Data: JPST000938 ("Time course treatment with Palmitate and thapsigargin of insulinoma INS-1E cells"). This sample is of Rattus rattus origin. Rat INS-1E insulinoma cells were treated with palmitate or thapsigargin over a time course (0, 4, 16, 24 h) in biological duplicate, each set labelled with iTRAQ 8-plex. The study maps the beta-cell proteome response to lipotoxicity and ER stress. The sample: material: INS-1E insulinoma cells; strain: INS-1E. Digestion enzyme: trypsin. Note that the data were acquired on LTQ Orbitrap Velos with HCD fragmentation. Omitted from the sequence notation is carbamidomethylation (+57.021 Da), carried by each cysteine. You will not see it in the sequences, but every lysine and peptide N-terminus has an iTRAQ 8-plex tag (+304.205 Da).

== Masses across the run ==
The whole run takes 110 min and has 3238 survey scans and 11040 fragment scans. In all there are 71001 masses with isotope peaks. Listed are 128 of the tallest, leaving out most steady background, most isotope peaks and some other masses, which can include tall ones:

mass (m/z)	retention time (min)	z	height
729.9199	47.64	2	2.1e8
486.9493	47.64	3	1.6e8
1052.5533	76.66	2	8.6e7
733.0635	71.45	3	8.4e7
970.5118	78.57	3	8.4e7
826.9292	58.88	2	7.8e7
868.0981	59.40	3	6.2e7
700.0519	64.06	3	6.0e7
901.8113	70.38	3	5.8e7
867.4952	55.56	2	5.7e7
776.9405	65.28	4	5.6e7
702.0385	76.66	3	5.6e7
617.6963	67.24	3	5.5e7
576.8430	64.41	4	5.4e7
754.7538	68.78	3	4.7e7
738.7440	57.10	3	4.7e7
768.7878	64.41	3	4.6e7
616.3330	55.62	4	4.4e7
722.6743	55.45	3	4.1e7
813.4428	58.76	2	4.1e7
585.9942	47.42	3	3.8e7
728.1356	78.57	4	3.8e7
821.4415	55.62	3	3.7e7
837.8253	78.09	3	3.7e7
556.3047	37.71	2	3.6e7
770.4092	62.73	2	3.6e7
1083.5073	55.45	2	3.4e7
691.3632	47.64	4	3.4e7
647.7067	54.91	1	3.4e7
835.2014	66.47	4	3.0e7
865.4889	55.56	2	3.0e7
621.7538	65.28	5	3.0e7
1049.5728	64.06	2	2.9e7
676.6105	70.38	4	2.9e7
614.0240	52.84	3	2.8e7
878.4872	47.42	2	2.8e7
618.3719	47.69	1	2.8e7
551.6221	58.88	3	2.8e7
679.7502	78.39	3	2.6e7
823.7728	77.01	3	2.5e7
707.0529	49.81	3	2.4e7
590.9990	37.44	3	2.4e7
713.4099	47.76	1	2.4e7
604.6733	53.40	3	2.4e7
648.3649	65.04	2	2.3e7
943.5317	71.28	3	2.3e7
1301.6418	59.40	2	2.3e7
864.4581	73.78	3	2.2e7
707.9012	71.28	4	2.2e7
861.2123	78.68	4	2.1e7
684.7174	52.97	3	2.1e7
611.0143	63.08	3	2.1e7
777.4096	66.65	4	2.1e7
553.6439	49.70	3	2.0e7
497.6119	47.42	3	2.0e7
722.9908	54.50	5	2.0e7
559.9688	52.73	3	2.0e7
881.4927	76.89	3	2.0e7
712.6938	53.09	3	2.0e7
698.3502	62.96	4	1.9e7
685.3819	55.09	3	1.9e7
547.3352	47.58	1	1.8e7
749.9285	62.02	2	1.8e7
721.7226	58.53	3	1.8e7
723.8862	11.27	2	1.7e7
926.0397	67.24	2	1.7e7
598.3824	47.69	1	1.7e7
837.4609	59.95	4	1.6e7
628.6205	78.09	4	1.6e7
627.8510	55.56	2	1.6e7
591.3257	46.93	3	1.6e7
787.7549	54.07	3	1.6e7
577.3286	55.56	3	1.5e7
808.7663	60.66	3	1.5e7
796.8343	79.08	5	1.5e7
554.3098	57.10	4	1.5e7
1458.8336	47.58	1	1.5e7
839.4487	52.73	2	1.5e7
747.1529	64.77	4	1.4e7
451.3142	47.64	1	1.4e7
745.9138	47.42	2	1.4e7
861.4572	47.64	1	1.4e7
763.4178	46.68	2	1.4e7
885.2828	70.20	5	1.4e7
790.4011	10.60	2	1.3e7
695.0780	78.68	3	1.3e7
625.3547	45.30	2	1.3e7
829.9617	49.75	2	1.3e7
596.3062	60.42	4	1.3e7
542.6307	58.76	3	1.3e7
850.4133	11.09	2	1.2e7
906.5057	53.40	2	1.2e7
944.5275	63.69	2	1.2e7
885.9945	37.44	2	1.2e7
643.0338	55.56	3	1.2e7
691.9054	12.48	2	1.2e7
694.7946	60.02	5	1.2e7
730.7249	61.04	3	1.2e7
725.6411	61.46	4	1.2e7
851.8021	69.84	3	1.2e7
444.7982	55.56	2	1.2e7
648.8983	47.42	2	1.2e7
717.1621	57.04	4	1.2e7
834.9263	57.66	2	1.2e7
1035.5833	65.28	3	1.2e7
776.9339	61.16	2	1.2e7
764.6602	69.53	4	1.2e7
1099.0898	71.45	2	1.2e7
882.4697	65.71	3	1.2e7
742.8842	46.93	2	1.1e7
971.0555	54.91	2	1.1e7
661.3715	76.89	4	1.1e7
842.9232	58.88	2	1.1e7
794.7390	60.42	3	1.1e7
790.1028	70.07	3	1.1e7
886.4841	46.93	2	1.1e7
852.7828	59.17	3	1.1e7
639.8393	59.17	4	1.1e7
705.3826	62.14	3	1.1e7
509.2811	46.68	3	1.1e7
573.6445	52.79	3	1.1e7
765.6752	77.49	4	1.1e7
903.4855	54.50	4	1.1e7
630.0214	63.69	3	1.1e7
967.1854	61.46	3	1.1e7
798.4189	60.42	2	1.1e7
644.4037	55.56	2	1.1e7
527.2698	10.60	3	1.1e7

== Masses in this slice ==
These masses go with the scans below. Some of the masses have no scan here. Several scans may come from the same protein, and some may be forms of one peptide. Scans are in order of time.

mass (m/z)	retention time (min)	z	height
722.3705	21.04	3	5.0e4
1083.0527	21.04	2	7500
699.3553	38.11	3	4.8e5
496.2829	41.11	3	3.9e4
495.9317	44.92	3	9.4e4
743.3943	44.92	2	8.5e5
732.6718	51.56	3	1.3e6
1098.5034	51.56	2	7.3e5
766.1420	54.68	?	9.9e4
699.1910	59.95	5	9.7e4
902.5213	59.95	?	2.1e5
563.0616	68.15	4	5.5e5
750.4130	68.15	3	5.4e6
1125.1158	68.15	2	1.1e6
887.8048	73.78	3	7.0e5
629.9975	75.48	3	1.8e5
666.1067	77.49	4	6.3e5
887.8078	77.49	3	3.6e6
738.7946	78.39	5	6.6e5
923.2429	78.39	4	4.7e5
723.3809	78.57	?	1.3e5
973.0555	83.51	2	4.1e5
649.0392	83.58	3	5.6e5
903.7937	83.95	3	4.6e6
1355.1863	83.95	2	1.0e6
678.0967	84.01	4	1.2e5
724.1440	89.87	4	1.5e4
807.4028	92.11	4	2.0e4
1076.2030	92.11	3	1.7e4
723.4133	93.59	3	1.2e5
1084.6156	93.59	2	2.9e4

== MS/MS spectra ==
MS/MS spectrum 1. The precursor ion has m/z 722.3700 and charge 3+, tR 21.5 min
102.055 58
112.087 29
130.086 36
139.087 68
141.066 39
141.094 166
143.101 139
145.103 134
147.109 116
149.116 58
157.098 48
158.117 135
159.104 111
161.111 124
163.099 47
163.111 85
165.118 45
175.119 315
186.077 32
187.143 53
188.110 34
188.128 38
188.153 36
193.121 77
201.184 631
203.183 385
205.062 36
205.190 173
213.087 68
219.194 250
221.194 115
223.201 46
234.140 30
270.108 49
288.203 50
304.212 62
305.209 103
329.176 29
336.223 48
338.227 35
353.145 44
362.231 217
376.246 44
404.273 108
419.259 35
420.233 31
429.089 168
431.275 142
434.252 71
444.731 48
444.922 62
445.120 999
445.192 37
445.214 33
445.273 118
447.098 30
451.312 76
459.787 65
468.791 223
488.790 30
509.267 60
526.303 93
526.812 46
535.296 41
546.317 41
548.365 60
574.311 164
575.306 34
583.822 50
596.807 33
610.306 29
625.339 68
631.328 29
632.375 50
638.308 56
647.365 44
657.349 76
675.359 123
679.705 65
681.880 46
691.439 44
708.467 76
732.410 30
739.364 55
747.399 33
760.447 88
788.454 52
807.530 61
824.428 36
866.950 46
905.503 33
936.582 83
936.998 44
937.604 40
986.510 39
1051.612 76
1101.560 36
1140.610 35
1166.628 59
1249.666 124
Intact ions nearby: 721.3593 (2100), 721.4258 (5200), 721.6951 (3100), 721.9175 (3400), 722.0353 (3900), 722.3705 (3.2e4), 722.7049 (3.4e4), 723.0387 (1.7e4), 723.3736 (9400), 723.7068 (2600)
Plausible peptides:
1. GM(ox)ETIM(ox)DDEVTKR (0.99)
From: 1-acylglycerol-3-phosphate O-acyltransferase 6 (Lysophosphatidic acid acyltransferase, zeta) (Gpat4, Q0ZFS7, Rattus norvegicus)
Assignments: 102.055: imm E | 112.087: imm R-NH3 | 175.119: y1 | 304.212: y2 2+ | 305.209: intact tag | 362.231: b1 | 404.273: y4 2+ | 445.192: DEVT internal | 445.273: b2-CH4SO | 459.787: y5-H2O 2+ | 468.791: y5 2+ | 509.267: b2 | 526.303: y6 2+ | 526.812: y6 2+ isotope | 574.311: b3-CH4SO | 575.306: y7-NH3 2+ | 583.822: y7 2+ | 610.306: a3 | 625.339: y8-CH4SO 2+ | 638.308: b3 | 657.349: y8 2+ | 675.359: b4-CH4SO | 691.439: y3-NH3 | 708.467: y3 | 739.364: b4 | 788.454: b5-CH4SO | 807.530: y4 | 936.582: y5 | 1051.612: y6 | 1166.628: y7 | 1249.666: y8-CH4SO

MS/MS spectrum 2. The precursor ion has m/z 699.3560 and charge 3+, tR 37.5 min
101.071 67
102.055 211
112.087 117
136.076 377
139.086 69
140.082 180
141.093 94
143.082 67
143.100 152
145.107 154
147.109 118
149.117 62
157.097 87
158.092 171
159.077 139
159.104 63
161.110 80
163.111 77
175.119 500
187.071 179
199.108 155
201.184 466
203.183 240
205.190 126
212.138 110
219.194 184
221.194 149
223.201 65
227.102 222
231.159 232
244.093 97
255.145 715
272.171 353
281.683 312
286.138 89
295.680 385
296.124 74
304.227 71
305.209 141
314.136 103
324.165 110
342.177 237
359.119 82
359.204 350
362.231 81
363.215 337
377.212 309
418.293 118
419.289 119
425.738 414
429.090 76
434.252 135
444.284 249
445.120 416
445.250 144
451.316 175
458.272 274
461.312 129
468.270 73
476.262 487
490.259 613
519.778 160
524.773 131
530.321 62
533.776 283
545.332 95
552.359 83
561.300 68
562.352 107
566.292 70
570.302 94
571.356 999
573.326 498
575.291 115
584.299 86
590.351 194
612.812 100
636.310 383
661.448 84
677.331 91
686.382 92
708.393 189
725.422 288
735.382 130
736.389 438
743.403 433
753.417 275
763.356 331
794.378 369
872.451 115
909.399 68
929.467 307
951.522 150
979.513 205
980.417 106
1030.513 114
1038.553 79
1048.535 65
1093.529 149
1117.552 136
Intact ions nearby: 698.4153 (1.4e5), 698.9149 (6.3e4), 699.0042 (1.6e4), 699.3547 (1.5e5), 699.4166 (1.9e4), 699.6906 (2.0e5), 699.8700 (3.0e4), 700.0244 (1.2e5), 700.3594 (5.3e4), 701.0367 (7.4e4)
Plausible peptides:
1. REYPESTGEGDLVSPR (0.99)
From: G protein-regulated inducer of neurite outgrowth 1 (Gprin1, A0A8I6AJM0, Rattus norvegicus)
Assignments: 102.055: imm E | 112.087: imm R-NH3 | 136.076: imm Y | 158.092: y1-NH3 | 159.077: TG internal | 175.119: y1 | 187.071: GE internal | 199.108: PE-CO internal | 227.102: PE internal | 231.159: b1 2+ | 244.093: GEG internal | 255.145: y2-NH3 | 272.171: y2 | 286.138: GDL internal | 295.680: b2 2+ | 296.124: PES-H2O internal | 305.209: intact tag | 314.136: PES internal | 342.177: y3-NH3 | 359.119: GEGD internal | 359.204: y3 | 377.212: b3 2+ | 425.738: b4 2+ | 458.272: y4 | 461.312: b1 | 490.259: b5 2+ | 524.773: b6-H2O 2+ | 533.776: b6 2+ | 571.356: y5 | 573.326: b2-NH3 | 575.291: b7-H2O 2+ | 584.299: b7 2+ | 590.351: b2 | 612.812: b8 2+ | 677.331: b9 2+ | 686.382: y6 | 725.422: a3 | 736.389: b3-NH3 | 743.403: y7 | 753.417: b3 | 763.356: b11 2+ | 872.451: y8 | 929.467: y9 | 951.522: a5 | 979.513: b5 | 1030.513: y10 | 1048.535: b6-H2O | 1117.552: y11

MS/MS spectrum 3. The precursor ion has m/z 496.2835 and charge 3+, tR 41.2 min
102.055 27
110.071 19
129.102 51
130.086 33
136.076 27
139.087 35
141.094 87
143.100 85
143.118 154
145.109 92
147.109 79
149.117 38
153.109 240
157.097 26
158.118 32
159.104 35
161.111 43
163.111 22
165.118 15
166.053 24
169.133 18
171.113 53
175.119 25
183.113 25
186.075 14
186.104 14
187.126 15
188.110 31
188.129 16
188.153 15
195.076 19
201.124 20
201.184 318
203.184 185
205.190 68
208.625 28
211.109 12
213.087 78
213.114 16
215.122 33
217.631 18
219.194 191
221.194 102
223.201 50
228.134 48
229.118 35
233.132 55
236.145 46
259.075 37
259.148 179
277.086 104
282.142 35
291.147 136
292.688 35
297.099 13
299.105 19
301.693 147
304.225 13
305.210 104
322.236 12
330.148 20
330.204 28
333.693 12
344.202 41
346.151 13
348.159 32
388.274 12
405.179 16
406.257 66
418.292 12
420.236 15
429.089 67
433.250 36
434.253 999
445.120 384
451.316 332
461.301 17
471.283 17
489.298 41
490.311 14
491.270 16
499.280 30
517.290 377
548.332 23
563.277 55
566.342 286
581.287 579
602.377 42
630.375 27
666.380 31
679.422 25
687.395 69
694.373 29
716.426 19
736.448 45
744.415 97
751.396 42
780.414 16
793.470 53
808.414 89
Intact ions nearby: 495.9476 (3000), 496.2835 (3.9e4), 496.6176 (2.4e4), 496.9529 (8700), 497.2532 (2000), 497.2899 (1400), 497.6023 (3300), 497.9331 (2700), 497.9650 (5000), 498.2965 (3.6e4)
Plausible peptides:
1. M(ox)EINVEK (0.70)
2. EM(ox)AVREK (0.20)
3. EM(ox)INVEK (0.05)
From: Paralemmin A kinase anchor protein (Pakap, A0A8I6A5A3, Rattus norvegicus), if the peptide is right
Assignments, assuming the first: 102.055: imm E | 305.210: intact tag | 451.316: y1 | 517.290: b2-CH4SO | 563.277: b2-H2O | 581.287: b2 | 630.375: b3-CH4SO | 666.380: a3 | 679.422: y3 | 694.373: b3 | 744.415: b4-CH4SO | 780.414: a4 | 793.470: y4 | 808.414: b4

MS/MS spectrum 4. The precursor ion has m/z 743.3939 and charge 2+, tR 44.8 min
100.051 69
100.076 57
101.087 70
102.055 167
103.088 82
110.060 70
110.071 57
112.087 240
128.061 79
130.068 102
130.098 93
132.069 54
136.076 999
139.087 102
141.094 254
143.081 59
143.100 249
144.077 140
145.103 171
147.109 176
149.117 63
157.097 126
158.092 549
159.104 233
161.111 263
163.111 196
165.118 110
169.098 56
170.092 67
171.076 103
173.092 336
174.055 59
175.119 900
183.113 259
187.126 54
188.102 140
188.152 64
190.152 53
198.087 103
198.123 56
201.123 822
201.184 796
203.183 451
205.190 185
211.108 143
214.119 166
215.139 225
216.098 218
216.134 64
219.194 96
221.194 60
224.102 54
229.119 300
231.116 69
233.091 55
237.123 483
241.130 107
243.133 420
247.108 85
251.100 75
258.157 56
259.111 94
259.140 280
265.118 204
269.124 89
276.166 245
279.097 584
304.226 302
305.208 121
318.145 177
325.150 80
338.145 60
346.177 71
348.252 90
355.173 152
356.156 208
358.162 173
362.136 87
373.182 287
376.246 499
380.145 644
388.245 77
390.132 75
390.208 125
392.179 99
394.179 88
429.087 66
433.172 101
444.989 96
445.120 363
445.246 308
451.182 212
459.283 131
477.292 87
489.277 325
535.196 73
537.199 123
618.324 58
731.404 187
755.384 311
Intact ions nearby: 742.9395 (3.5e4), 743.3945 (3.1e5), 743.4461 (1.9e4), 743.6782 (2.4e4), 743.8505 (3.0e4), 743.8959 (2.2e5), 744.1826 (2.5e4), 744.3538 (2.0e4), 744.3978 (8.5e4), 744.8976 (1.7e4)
Plausible peptides:
1. ATYDIEVNTR (0.99)
From: Flotillin-1 (Flot1, Q9Z1E1, Rattus norvegicus)
Assignments: 102.055: imm E | 112.087: imm R-NH3 | 136.076: imm Y | 158.092: y1-NH3 | 175.119: y1 | 258.157: y2-H2O | 259.140: y2-NH3 | 276.166: y2 | 305.208: intact tag | 348.252: a1 | 358.162: DIE internal | 362.136: TYD-H2O internal | 373.182: y3-NH3 | 376.246: b1 | 380.145: TYD internal | 390.208: y3 | 392.179: YDI internal | 459.283: b2-H2O | 477.292: b2 | 489.277: y4 | 618.324: y5 | 731.404: y6 | 755.384: b4

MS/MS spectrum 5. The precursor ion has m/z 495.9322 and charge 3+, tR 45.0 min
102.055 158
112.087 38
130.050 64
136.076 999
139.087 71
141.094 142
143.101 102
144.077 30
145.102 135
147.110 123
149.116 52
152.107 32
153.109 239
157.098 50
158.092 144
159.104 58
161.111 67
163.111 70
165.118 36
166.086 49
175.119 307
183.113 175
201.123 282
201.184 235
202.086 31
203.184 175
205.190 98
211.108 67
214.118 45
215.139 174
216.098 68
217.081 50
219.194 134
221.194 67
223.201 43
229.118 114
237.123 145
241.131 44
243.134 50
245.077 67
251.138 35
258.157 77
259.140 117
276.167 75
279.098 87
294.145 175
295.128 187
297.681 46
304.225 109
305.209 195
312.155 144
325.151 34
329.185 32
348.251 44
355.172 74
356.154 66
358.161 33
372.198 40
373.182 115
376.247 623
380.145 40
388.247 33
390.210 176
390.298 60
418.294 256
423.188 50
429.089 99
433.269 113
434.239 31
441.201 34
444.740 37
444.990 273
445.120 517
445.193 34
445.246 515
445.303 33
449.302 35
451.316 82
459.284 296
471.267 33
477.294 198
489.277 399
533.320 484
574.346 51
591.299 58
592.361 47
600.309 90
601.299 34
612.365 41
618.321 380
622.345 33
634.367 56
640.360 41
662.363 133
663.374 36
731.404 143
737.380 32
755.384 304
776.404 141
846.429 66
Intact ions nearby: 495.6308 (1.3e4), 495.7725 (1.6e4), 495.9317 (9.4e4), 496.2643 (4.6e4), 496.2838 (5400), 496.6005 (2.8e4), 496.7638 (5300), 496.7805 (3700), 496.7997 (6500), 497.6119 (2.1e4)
Same neutral mass as scan 4, at another charge and at about the same time. Shared peaks include that scan's b2, b4, y1, y2, y3, y4, y5 and y6.
Plausible peptides:
1. ATYDIEVNTR (0.99)
From: Flotillin-1 (Flot1, Q9Z1E1, Rattus norvegicus)
Assignments: 102.055: imm E | 112.087: imm R-NH3 | 136.076: imm Y | 158.092: y1-NH3 | 175.119: y1 | 258.157: y2-H2O | 259.140: y2-NH3 | 276.167: y2 | 305.209: intact tag | 348.251: a1 | 358.161: DIE internal | 372.198: y3-H2O | 373.182: y3-NH3 | 376.247: b1 | 380.145: TYD internal | 390.210: y3 | 449.302: a2 | 459.284: b2-H2O | 471.267: y4-H2O | 477.294: b2 | 489.277: y4 | 600.309: y5-H2O | 601.299: y5-NH3 | 612.365: a3 | 618.321: y5 | 622.345: b3-H2O | 640.360: b3 | 731.404: y6 | 737.380: b4-H2O | 755.384: b4 | 846.429: y7

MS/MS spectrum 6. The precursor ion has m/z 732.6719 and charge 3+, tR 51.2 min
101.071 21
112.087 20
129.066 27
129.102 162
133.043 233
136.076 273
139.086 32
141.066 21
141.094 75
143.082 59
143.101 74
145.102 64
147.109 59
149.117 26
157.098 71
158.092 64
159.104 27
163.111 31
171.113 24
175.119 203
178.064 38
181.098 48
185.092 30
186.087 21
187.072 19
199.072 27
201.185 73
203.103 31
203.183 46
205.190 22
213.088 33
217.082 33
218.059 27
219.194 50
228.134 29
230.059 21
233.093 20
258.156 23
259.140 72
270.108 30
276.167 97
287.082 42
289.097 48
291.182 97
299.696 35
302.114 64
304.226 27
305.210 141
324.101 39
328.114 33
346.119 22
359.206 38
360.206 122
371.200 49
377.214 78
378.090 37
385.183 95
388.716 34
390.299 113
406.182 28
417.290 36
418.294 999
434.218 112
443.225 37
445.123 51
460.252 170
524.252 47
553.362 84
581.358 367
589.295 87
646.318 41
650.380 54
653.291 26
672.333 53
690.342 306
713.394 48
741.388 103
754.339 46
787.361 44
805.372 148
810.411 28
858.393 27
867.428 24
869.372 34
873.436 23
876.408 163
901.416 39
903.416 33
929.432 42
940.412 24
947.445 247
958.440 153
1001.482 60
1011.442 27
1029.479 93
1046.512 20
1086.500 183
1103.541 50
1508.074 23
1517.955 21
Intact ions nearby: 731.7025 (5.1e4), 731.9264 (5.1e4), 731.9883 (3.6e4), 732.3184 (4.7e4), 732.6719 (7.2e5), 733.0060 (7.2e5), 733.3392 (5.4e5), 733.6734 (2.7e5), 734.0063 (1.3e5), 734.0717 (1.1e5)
Plausible peptides:
1. IYCCGAGVAADTEM(ox)TTR (0.99)
From: Proteasome subunit beta type-10 (Psmb10, Q4KM35, Rattus norvegicus)
Assignments: 101.071: GA-CO internal | 112.087: imm R-NH3 | 129.066: GA internal | 129.102: GV-CO internal | 133.043: imm C(cam) | 136.076: imm Y | 143.082: AA internal | 157.098: GV internal | 158.092: y1-NH3 | 171.113: VA internal | 175.119: y1 | 185.092: TT-H2O internal | 186.087: GAG internal | 187.072: AD internal | 199.072: DT-H2O internal | 203.103: TT internal | 217.082: DT internal | 218.059: CG internal | 228.134: AGV internal | 258.156: y2-H2O | 259.140: y2-NH3 | 276.167: y2 | 289.097: CGA internal | 305.210: intact tag | 324.101: YC internal | 328.114: DTE-H2O internal | 346.119: DTE internal | 359.206: y3-H2O | 377.214: y3 | 378.090: CCG internal | 390.299: a1 | 418.294: b1 | 460.252: y4-CH4SO | 524.252: y4 | 553.362: a2 | 581.358: b2 | 589.295: y5-CH4SO | 653.291: y5 | 690.342: y6-CH4SO | 713.394: a3 | 741.388: b3 | 754.339: y6 | 805.372: y7-CH4SO | 869.372: y7 | 873.436: a4 | 876.408: y8-CH4SO | 901.416: b4 | 940.412: y8 | 947.445: y9-CH4SO | 958.440: b5 | 1001.482: a6 | 1011.442: y9 | 1029.479: b6 | 1046.512: y10-CH4SO | 1086.500: b7 | 1103.541: y11-CH4SO

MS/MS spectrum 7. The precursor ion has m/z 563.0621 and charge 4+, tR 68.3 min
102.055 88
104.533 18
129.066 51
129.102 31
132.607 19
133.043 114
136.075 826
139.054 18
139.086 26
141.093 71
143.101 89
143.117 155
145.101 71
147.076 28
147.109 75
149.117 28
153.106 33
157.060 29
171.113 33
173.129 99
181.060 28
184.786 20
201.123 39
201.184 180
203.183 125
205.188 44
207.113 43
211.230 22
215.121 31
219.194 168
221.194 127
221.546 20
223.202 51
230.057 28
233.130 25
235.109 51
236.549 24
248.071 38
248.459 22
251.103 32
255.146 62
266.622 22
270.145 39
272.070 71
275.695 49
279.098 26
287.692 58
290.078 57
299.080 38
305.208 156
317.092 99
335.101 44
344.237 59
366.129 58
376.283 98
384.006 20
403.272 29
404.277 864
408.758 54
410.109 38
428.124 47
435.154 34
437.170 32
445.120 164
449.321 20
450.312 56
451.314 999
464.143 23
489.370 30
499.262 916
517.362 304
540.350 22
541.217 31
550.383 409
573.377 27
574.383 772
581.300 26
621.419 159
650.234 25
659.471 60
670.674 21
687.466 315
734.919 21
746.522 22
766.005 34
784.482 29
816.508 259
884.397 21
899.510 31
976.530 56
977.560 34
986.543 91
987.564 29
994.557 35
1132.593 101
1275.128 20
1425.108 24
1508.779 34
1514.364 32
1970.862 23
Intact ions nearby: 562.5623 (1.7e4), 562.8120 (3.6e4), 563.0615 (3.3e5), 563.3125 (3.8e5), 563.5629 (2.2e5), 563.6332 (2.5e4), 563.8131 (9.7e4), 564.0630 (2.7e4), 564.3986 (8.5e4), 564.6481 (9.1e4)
Plausible peptides:
1. VIGIECSSISDYAVK (0.99)
From: Protein arginine N-methyltransferase 1 (Prmt1, Q63009, Rattus norvegicus)
Assignments: 102.055: imm E | 133.043: imm C(cam) | 136.075: imm Y | 143.117: IG-CO internal | 171.113: IG internal | 173.129: SI-CO internal | 201.123: SI internal | 207.113: YA-CO internal | 230.057: CS-H2O internal | 235.109: YA internal | 248.071: CS internal | 251.103: DY-CO internal | 272.070: EC-H2O internal | 275.695: y2 2+ | 279.098: DY internal | 290.078: EC internal | 305.208: intact tag | 317.092: CSS-H2O internal | 335.101: CSS internal | 366.129: SDY internal | 376.283: a1 | 404.277: b1 | 437.170: SDYA internal | 451.314: y1 | 464.143: ECSS internal | 489.370: a2 | 517.362: b2 | 550.383: y2 | 574.383: b3 | 621.419: y3 | 659.471: a4 | 687.466: b4 | 784.482: y4 | 816.508: b5 | 899.510: y5 | 976.530: b6 | 986.543: y6 | 1132.593: b8-H2O

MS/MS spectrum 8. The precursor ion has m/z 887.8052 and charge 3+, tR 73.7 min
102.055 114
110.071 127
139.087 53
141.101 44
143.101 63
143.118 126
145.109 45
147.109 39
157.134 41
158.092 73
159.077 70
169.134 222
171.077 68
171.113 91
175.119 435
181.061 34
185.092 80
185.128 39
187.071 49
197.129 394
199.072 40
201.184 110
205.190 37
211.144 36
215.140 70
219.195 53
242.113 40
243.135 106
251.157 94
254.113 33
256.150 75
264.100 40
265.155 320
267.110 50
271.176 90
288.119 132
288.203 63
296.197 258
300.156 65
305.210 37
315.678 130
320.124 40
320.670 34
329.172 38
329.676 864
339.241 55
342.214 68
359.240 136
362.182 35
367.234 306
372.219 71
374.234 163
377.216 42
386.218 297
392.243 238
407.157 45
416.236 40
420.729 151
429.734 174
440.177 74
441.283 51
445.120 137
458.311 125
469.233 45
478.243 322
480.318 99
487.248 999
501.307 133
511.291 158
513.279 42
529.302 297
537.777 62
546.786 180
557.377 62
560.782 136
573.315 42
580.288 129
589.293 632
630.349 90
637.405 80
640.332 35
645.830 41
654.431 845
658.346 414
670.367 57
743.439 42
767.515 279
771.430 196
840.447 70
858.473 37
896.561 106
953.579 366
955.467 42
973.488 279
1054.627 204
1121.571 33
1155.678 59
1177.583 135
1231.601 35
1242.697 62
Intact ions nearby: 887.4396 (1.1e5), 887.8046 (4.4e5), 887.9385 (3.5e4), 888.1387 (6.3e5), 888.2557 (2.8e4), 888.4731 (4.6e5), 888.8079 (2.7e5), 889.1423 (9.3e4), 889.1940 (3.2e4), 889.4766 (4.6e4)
Plausible peptides: no reliable match

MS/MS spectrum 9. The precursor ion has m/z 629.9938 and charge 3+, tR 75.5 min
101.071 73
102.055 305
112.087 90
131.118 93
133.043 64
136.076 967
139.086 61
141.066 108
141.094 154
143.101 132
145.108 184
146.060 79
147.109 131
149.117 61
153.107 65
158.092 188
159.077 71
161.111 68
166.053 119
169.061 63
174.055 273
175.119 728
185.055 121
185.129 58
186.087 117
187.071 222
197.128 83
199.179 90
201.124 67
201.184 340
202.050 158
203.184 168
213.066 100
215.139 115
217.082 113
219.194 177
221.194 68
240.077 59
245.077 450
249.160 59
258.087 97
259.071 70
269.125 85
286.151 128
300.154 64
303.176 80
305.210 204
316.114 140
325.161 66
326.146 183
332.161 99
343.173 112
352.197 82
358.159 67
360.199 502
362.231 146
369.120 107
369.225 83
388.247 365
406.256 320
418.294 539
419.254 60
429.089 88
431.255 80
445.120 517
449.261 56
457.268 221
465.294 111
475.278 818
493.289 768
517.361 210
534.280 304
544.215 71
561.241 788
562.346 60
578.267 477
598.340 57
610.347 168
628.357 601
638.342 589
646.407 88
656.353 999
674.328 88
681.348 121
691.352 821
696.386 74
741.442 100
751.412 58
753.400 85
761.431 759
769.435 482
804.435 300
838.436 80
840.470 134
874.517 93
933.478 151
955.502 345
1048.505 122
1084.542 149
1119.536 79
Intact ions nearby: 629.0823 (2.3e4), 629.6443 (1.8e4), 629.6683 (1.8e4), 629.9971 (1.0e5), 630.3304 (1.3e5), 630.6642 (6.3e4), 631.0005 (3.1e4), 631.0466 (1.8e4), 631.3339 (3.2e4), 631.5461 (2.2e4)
Plausible peptides:
1. TSYLADEILW(diox)GQR (0.90)
From: ATP-sensitive inward rectifier potassium channel 11 (Kcnj11, P70673, Rattus norvegicus)
Assignments: 101.071: imm Q | 102.055: imm E | 112.087: imm R-NH3 | 136.076: imm Y | 158.092: y1-NH3 | 159.077: AD-CO internal | 175.119: y1 | 185.129: LA internal | 186.087: GQ internal | 187.071: AD internal | 217.082: DE-CO internal | 245.077: DE internal | 286.151: y2-NH3 | 300.154: LAD internal | 303.176: y2 | 305.210: intact tag | 316.114: ADE internal | 332.161: LW(diox) internal | 343.173: y3-NH3 | 358.159: DEI internal | 360.199: y3 | 406.256: b1 | 465.294: a2 | 475.278: b2-H2O | 493.289: b2 | 561.241: y4-NH3 | 578.267: y4 | 628.357: a3 | 638.342: b3-H2O | 656.353: b3 | 674.328: y5-NH3 | 691.352: y5 | 741.442: a4 | 769.435: b4 | 804.435: y6 | 840.470: b5 | 933.478: y7 | 955.502: b6 | 1048.505: y8 | 1084.542: b7 | 1119.536: y9

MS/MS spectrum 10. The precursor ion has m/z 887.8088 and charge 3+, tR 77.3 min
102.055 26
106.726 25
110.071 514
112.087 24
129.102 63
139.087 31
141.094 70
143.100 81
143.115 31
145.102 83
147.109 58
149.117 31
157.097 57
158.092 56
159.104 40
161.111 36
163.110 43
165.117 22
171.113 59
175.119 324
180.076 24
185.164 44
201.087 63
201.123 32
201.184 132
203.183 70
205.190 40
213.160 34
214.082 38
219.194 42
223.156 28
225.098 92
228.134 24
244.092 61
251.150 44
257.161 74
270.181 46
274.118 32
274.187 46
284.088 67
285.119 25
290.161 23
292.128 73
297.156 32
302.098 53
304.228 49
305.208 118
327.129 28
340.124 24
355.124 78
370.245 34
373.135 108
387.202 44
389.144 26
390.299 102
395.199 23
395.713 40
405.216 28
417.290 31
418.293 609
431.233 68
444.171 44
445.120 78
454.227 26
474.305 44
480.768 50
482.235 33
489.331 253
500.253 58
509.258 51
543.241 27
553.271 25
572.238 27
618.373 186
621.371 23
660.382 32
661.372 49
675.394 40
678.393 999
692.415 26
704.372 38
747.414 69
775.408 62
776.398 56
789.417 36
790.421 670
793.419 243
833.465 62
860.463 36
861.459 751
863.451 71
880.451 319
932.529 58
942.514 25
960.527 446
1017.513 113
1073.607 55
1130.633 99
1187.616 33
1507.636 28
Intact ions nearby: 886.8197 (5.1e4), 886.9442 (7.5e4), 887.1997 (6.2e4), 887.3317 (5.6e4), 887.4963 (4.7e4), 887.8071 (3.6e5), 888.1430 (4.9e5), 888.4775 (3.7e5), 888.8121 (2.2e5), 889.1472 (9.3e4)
Plausible peptides:
1. IAEGDAVIGVASSGLHSN(deam)GFSLVR (0.99)
From: Trifunctional purine biosynthetic protein adenosine-3 (Gart, A6JLG8, Rattus norvegicus)
Assignments: 102.055: imm E | 110.071: imm H | 112.087: imm R-NH3 | 129.102: GV-CO internal | 143.115: AV-CO internal | 157.097: GV internal | 158.092: y1-NH3 | 171.113: AV internal | 175.119: y1 | 185.164: VI-CO internal | 201.087: AE internal | 201.123: SL internal | 213.160: VI internal | 223.156: LH-CO internal | 225.098: HS internal | 228.134: GVA internal | 244.092: GDA internal | 251.150: LH internal | 257.161: y2-NH3 | 270.181: VIG internal | 274.118: GFS-H2O internal | 274.187: y2 | 284.088: EGD-H2O internal | 292.128: GFS internal | 302.098: EGD internal | 305.208: intact tag | 340.124: HSN(deam) internal | 370.245: y3-NH3 | 373.135: AEGD internal | 390.299: a1 | 395.199: SGLH internal | 405.216: GFSL internal | 418.293: b1 | 474.305: y4 | 489.331: b2 | 500.253: y9-H2O 2+ | 509.258: y9 2+ | 618.373: b3 | 621.371: y5 | 660.382: y6-H2O | 661.372: y6-NH3 | 675.394: b4 | 678.393: y6 | 775.408: y7-H2O | 776.398: y7-NH3 | 790.421: b5 | 793.419: y7 | 833.465: a6 | 861.459: b6 | 880.451: y8 | 932.529: a7 | 942.514: b7-H2O | 960.527: b7 | 1017.513: y9 | 1073.607: b8 | 1130.633: b9 | 1187.616: y11

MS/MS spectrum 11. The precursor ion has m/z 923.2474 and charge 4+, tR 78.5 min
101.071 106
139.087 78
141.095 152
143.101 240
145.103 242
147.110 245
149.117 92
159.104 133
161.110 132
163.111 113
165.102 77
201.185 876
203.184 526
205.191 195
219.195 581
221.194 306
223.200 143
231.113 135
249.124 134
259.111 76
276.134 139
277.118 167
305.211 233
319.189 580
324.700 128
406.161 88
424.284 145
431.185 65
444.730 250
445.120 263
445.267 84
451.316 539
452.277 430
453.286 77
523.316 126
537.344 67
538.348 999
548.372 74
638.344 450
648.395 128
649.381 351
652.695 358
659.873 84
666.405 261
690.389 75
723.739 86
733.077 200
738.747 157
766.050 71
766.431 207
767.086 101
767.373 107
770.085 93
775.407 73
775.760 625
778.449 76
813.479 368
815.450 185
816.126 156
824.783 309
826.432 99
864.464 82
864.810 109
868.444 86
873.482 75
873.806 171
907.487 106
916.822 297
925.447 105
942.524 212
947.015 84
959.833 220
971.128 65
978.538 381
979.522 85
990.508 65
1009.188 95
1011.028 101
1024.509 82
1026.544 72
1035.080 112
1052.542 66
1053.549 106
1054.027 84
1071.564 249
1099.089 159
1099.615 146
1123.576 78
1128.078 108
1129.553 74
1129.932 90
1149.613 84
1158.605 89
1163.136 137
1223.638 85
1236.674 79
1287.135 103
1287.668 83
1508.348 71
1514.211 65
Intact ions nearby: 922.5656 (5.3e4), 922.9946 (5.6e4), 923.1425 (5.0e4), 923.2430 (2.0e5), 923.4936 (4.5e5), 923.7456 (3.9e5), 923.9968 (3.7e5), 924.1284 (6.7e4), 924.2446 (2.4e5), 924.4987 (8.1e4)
Plausible peptides:
1. FADEGTVVKREDIQQFFEEFQSK (0.99)
From: Putative E3 ubiquitin-protein ligase UBR7 (Ubr7, F7F1G3, Rattus norvegicus)
Assignments: 101.071: imm Q | 249.124: FE-CO internal | 259.111: FE-H2O internal | 276.134: QF internal | 277.118: FE internal | 305.211: intact tag | 324.700: y3-H2O 2+ | 406.161: FEE internal | 424.284: a1 | 451.316: y1 | 452.277: b1 | 453.286: b1 isotope | 523.316: b2 | 538.348: y2 | 638.344: b3 | 648.395: y3-H2O | 649.381: y3-NH3 | 652.695: b12 3+ | 666.405: y3 | 690.389: b13 3+ | 733.077: b14 3+ | 767.373: b4 | 775.760: b15 3+ | 778.449: b9 2+ | 813.479: y4 | 824.783: b16 3+ | 873.806: b17 3+ | 916.822: b18 3+ | 925.447: b6 | 942.524: y5 | 959.833: b19 3+ | 978.538: b12 2+ | 1024.509: b7 | 1026.544: b13-NH3 2+ | 1035.080: b13 2+ | 1053.549: y6-H2O | 1071.564: y6 | 1099.089: b14 2+ | 1123.576: b8 | 1163.136: b15 2+ | 1236.674: b16 2+

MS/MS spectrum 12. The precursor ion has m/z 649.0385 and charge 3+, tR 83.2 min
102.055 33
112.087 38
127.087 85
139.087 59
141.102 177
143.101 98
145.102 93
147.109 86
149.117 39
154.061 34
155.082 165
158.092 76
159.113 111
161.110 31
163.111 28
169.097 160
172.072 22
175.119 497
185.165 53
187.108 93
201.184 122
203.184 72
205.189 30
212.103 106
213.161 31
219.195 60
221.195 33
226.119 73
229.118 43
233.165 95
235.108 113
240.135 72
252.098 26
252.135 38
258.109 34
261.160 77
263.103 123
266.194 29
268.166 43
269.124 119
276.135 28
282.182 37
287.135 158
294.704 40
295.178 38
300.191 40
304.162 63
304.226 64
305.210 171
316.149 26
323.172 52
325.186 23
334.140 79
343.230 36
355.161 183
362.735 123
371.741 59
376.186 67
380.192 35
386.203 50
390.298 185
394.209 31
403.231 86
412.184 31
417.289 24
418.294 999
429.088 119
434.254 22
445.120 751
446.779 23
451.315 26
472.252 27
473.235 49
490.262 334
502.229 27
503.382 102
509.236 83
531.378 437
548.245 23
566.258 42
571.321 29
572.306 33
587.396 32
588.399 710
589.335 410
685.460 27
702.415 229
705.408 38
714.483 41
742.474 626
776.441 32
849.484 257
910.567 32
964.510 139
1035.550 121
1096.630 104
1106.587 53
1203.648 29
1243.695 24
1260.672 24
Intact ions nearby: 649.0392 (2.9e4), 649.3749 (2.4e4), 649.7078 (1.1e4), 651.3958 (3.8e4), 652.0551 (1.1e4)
Plausible peptides:
1. LLGPGPAADFLVSVER (0.99)
From: Alpha-N-acetylglucosaminidase (Naglu, D3ZZL3, Rattus norvegicus)
Assignments: 102.055: imm E | 112.087: imm R-NH3 | 127.087: GP-CO internal | 141.102: PA-CO internal | 155.082: GP internal | 158.092: y1-NH3 | 159.113: VS-CO internal | 169.097: PA internal | 175.119: y1 | 185.165: LV-CO internal | 187.108: VS internal | 212.103: GPG internal | 213.161: LV internal | 226.119: GPA internal | 229.118: VE internal | 233.165: FL-CO internal | 235.108: DF-CO internal | 240.135: PAA internal | 252.135: PGP internal | 258.109: AAD internal | 261.160: FL internal | 263.103: DF internal | 268.166: LGP internal | 282.182: LVS-H2O internal | 287.135: y2-NH3 | 300.191: LVS internal | 304.162: y2 | 305.210: intact tag | 316.149: SVE internal | 323.172: PGPA internal | 325.186: LGPG internal | 334.140: ADF internal | 355.161: PAAD internal | 376.186: DFL internal | 386.203: y3-NH3 | 390.298: a1 | 394.209: PGPAA internal | 403.231: y3 | 418.294: b1 | 472.252: y4-H2O | 473.235: y4-NH3 | 490.262: y4 | 502.229: PAADF internal | 503.382: a2 | 509.236: PGPAAD internal | 531.378: b2 | 571.321: y5-H2O | 572.306: y5-NH3 | 588.399: b3 | 589.335: y5 | 685.460: b4 | 702.415: y6 | 714.483: a5 | 742.474: b5 | 849.484: y7 | 910.567: b7 | 964.510: y8 | 1035.550: y9 | 1096.630: b9 | 1106.587: y10 | 1203.648: y11 | 1243.695: b10 | 1260.672: y12

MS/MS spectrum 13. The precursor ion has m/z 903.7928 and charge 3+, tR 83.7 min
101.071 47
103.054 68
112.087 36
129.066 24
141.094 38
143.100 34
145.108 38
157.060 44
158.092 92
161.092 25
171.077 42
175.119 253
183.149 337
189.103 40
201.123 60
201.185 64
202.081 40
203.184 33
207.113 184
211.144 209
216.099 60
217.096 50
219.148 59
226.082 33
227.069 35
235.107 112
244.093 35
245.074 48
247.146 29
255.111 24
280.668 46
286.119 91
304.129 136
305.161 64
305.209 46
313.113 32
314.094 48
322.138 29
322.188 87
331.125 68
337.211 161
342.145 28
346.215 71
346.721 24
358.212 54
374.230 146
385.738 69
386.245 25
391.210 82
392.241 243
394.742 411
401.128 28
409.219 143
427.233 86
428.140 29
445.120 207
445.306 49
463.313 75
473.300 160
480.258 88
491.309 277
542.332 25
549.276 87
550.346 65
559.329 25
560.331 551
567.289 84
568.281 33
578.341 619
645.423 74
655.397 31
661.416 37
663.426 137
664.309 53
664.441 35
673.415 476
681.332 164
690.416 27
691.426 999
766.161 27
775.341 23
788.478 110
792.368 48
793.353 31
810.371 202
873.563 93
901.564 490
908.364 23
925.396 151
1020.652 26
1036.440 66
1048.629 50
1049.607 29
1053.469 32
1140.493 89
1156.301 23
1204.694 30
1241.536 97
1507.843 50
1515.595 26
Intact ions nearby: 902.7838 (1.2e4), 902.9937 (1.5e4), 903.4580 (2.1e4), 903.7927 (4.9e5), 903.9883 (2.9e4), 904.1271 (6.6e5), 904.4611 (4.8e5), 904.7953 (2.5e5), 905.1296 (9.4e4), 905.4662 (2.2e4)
Plausible peptides:
1. SVSLPIFSSFVTSQDENSASFR (0.99)
From: RCG49771 (rCG_49771, A6K4H7, Rattus norvegicus)
Assignments: 101.071: imm Q | 112.087: imm R-NH3 | 158.092: y1-NH3 | 175.119: y1 | 183.149: LP-CO internal | 201.123: SL internal | 202.081: NS internal | 207.113: FS-CO internal | 211.144: LP internal | 216.099: SQ internal | 217.096: FS-H2O internal | 219.148: FV-CO internal | 227.069: DE-H2O internal | 235.107: FS internal | 244.093: QD internal | 245.074: DE internal | 247.146: FV internal | 304.129: FSS-H2O internal | 305.161: y2-NH3 | 305.209: intact tag | 313.113: SQD-H2O internal | 322.138: FSS internal | 322.188: y2 | 331.125: SQD internal | 358.212: PIF internal | 391.210: y3-H2O | 392.241: b1 | 409.219: y3 | 463.313: a2 | 473.300: b2-H2O | 480.258: y4 | 491.309: b2 | 549.276: y5-H2O | 550.346: a3 | 560.331: b3-H2O | 567.289: y5 | 578.341: b3 | 663.426: a4 | 664.309: y6-NH3 | 673.415: b4-H2O | 681.332: y6 | 691.426: b4 | 788.478: b5 | 792.368: y7-H2O | 793.353: y7-NH3 | 810.371: y7 | 873.563: a6 | 901.564: b6 | 908.364: y8-NH3 | 925.396: y8 | 1036.440: y9-NH3 | 1048.629: b7 | 1053.469: y9 | 1140.493: y10 | 1204.694: b9-H2O | 1241.536: y11

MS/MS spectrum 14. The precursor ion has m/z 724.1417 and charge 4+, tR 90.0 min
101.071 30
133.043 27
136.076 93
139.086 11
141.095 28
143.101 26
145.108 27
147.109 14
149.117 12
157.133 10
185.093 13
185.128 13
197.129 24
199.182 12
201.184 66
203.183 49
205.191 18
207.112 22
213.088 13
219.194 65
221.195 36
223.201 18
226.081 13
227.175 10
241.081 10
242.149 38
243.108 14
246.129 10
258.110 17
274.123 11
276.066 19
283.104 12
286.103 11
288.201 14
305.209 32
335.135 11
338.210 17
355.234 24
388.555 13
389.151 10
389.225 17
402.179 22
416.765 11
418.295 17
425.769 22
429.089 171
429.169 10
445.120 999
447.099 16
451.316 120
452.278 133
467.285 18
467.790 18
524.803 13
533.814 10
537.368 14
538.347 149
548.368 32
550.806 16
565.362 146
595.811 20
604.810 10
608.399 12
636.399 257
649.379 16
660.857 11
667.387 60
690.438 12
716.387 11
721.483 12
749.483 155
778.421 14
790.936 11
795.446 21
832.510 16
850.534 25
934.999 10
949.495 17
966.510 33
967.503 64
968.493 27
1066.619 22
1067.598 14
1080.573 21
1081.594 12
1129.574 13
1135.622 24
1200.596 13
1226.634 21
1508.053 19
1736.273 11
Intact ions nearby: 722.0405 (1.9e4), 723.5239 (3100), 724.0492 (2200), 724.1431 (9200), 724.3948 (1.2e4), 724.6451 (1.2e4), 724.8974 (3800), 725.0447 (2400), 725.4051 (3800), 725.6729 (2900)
Plausible peptides:
1. FLAITTDCLQILAYGNQESK (0.65)
2. FLAITTDCLQLLAYGNQESK (0.35)
From: Catenin beta-1 (Ctnnb1, Q9WU82, Rattus norvegicus) (or a close relative)
Assignments, assuming the first: 101.071: imm Q | 133.043: imm C(cam) | 136.076: imm Y | 305.209: intact tag | 335.135: YGN internal | 355.234: LQI internal | 389.151: DCL internal | 389.225: y4-H2O 2+ | 402.179: CLQ internal | 429.169: GNQE internal | 451.316: y1 | 452.278: b1 | 537.368: a2 | 538.347: y2 | 565.362: b2 | 608.399: a3 | 636.399: b3 | 649.379: y3-H2O | 667.387: y3 | 721.483: a4 | 749.483: b4 | 778.421: y4-NH3 | 795.446: y4 | 850.534: b5 | 966.510: y6 | 1129.574: y7 | 1226.634: b8

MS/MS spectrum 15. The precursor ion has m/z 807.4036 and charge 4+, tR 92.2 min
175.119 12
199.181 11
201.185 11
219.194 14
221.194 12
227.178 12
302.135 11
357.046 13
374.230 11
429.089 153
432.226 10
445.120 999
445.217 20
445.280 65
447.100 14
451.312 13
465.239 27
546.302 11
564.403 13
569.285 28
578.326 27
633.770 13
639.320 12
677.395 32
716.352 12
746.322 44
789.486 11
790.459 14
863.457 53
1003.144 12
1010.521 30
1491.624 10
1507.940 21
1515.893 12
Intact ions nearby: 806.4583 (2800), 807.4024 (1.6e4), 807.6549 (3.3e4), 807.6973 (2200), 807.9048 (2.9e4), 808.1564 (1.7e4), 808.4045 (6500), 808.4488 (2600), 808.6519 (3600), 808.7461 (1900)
Plausible peptides:
1. CLVGEFVSDVLLVPENCQFFHQER (0.90)
From: Amyloid beta precursor like protein 2 (Aplp2, P15943, Rattus norvegicus)
Assignments: 175.119: y1 | 432.226: y3 | 465.239: b1 | 569.285: y4 | 578.326: b2 | 639.320: y15 3+ | 677.395: b3 | 716.352: y5 | 746.322: y11 2+ | 863.457: b5 | 1010.521: b6 | 1491.624: y11

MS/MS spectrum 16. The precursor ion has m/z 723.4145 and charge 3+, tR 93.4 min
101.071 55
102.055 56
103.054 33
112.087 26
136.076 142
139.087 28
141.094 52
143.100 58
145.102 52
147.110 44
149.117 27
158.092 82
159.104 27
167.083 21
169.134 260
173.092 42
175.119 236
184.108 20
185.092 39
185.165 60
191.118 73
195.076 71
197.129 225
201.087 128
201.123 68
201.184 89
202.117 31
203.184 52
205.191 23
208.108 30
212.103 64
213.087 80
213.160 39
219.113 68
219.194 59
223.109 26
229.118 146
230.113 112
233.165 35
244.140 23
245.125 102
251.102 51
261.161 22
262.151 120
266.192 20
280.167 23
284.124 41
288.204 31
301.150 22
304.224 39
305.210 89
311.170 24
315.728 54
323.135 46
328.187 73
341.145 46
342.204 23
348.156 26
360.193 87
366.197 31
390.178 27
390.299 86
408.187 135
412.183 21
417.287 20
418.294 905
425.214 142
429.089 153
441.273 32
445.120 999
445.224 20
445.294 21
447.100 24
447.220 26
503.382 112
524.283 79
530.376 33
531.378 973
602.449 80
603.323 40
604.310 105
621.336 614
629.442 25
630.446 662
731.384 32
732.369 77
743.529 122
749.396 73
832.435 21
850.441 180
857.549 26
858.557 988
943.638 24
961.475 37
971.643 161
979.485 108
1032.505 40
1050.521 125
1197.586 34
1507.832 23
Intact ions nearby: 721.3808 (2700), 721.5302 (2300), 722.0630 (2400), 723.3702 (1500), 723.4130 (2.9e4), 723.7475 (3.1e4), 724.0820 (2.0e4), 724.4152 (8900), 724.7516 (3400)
Plausible peptides:
1. LLVLDLFAETQPVYSR (0.99)
From: Alpha-N-acetylglucosaminidase (Naglu, D3ZZL3, Rattus norvegicus)
Assignments: 101.071: imm Q | 102.055: imm E | 112.087: imm R-NH3 | 136.076: imm Y | 158.092: y1-NH3 | 169.134: PV-CO internal | 173.092: AE-CO internal | 175.119: y1 | 185.165: LV-CO internal | 191.118: FA-CO internal | 197.129: PV internal | 201.087: AE internal | 201.123: LD-CO internal | 202.117: TQ-CO internal | 212.103: TQ-H2O internal | 213.160: LV internal | 219.113: FA internal | 223.109: YS-CO internal | 229.118: LD internal | 230.113: TQ internal | 233.165: LF-CO internal | 244.140: y2-H2O | 245.125: y2-NH3 | 251.102: YS internal | 261.161: LF internal | 262.151: y2 | 305.210: intact tag | 311.170: y5 2+ | 328.187: VLD internal | 342.204: LDL internal | 348.156: FAE internal | 360.193: PVY internal | 366.197: y6-H2O 2+ | 390.299: a1 | 408.187: y3-NH3 | 418.294: b1 | 425.214: y3 | 441.273: LVLD internal | 447.220: DLFA internal | 503.382: a2 | 524.283: y4 | 531.378: b2 | 602.449: a3 | 603.323: y5-H2O | 604.310: y5-NH3 | 621.336: y5 | 630.446: b3 | 731.384: y6-H2O | 732.369: y6-NH3 | 743.529: b4 | 749.396: y6 | 832.435: y7-H2O | 850.441: y7 | 858.557: b5 | 943.638: a6 | 961.475: y8-H2O | 971.643: b6 | 979.485: y8 | 1032.505: y9-H2O | 1050.521: y9 | 1197.586: y10

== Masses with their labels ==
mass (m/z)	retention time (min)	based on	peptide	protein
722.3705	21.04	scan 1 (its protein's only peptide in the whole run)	GM(ox)ETIM(ox)DDEVTKR	Gpat4 (rests on one peptide)
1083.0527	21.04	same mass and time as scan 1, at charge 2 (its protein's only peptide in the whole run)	GM(ox)ETIM(ox)DDEVTKR	Gpat4 (rests on one peptide)
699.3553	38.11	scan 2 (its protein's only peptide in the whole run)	REYPESTGEGDLVSPR	Gprin1 (rests on one peptide)
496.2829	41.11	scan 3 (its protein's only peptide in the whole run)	M(ox)EINVEK (uncertain)	Pakap, if the peptide is right (rests on one peptide)
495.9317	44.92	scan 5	ATYDIEVNTR	Flot1
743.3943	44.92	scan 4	ATYDIEVNTR	Flot1
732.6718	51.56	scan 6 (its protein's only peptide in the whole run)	IYCCGAGVAADTEM(ox)TTR	Psmb10 (rests on one peptide)
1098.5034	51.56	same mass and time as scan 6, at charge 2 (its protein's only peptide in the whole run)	IYCCGAGVAADTEM(ox)TTR	Psmb10 (rests on one peptide)
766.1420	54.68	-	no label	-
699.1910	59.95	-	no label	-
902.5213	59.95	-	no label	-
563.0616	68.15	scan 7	VIGIECSSISDYAVK	Prmt1
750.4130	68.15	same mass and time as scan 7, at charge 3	VIGIECSSISDYAVK	Prmt1
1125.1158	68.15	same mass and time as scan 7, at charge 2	VIGIECSSISDYAVK	Prmt1
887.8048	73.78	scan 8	no label	-
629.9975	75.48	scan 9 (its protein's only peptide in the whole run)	TSYLADEILW(diox)GQR	Kcnj11 (rests on one peptide)
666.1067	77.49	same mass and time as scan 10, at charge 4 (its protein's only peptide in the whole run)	IAEGDAVIGVASSGLHSN(deam)GFSLVR	Gart (rests on one peptide)
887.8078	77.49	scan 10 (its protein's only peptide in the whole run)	IAEGDAVIGVASSGLHSN(deam)GFSLVR	Gart (rests on one peptide)
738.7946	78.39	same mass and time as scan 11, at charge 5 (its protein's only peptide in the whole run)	FADEGTVVKREDIQQFFEEFQSK	Ubr7 (rests on one peptide)
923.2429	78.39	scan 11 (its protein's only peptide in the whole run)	FADEGTVVKREDIQQFFEEFQSK	Ubr7 (rests on one peptide)
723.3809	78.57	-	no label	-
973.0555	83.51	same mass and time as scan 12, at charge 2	LLGPGPAADFLVSVER	Naglu
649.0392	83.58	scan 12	LLGPGPAADFLVSVER	Naglu
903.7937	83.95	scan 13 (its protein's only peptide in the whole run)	SVSLPIFSSFVTSQDENSASFR	RCG49771 (A6K4H7) (rests on one peptide)
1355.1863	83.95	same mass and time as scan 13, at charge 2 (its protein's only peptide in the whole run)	SVSLPIFSSFVTSQDENSASFR	RCG49771 (A6K4H7) (rests on one peptide)
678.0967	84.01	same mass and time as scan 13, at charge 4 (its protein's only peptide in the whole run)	SVSLPIFSSFVTSQDENSASFR	RCG49771 (A6K4H7) (rests on one peptide)
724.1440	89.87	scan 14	FLAITTDCLQILAYGNQESK (I or L uncertain)	Ctnnb1 (or a close relative)
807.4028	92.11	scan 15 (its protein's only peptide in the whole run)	CLVGEFVSDVLLVPENCQFFHQER	Aplp2 (rests on one peptide)
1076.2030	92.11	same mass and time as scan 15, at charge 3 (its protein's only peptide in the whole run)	CLVGEFVSDVLLVPENCQFFHQER	Aplp2 (rests on one peptide)
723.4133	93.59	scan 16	LLVLDLFAETQPVYSR	Naglu
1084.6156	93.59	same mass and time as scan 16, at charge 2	LLVLDLFAETQPVYSR	Naglu

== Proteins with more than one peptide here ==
- Scans 12 and 16: 2 peptides of Alpha-N-acetylglucosaminidase (Naglu, D3ZZL3, Rattus norvegicus). These scans cover residues 37-52 and 376-391 of its 739 residues.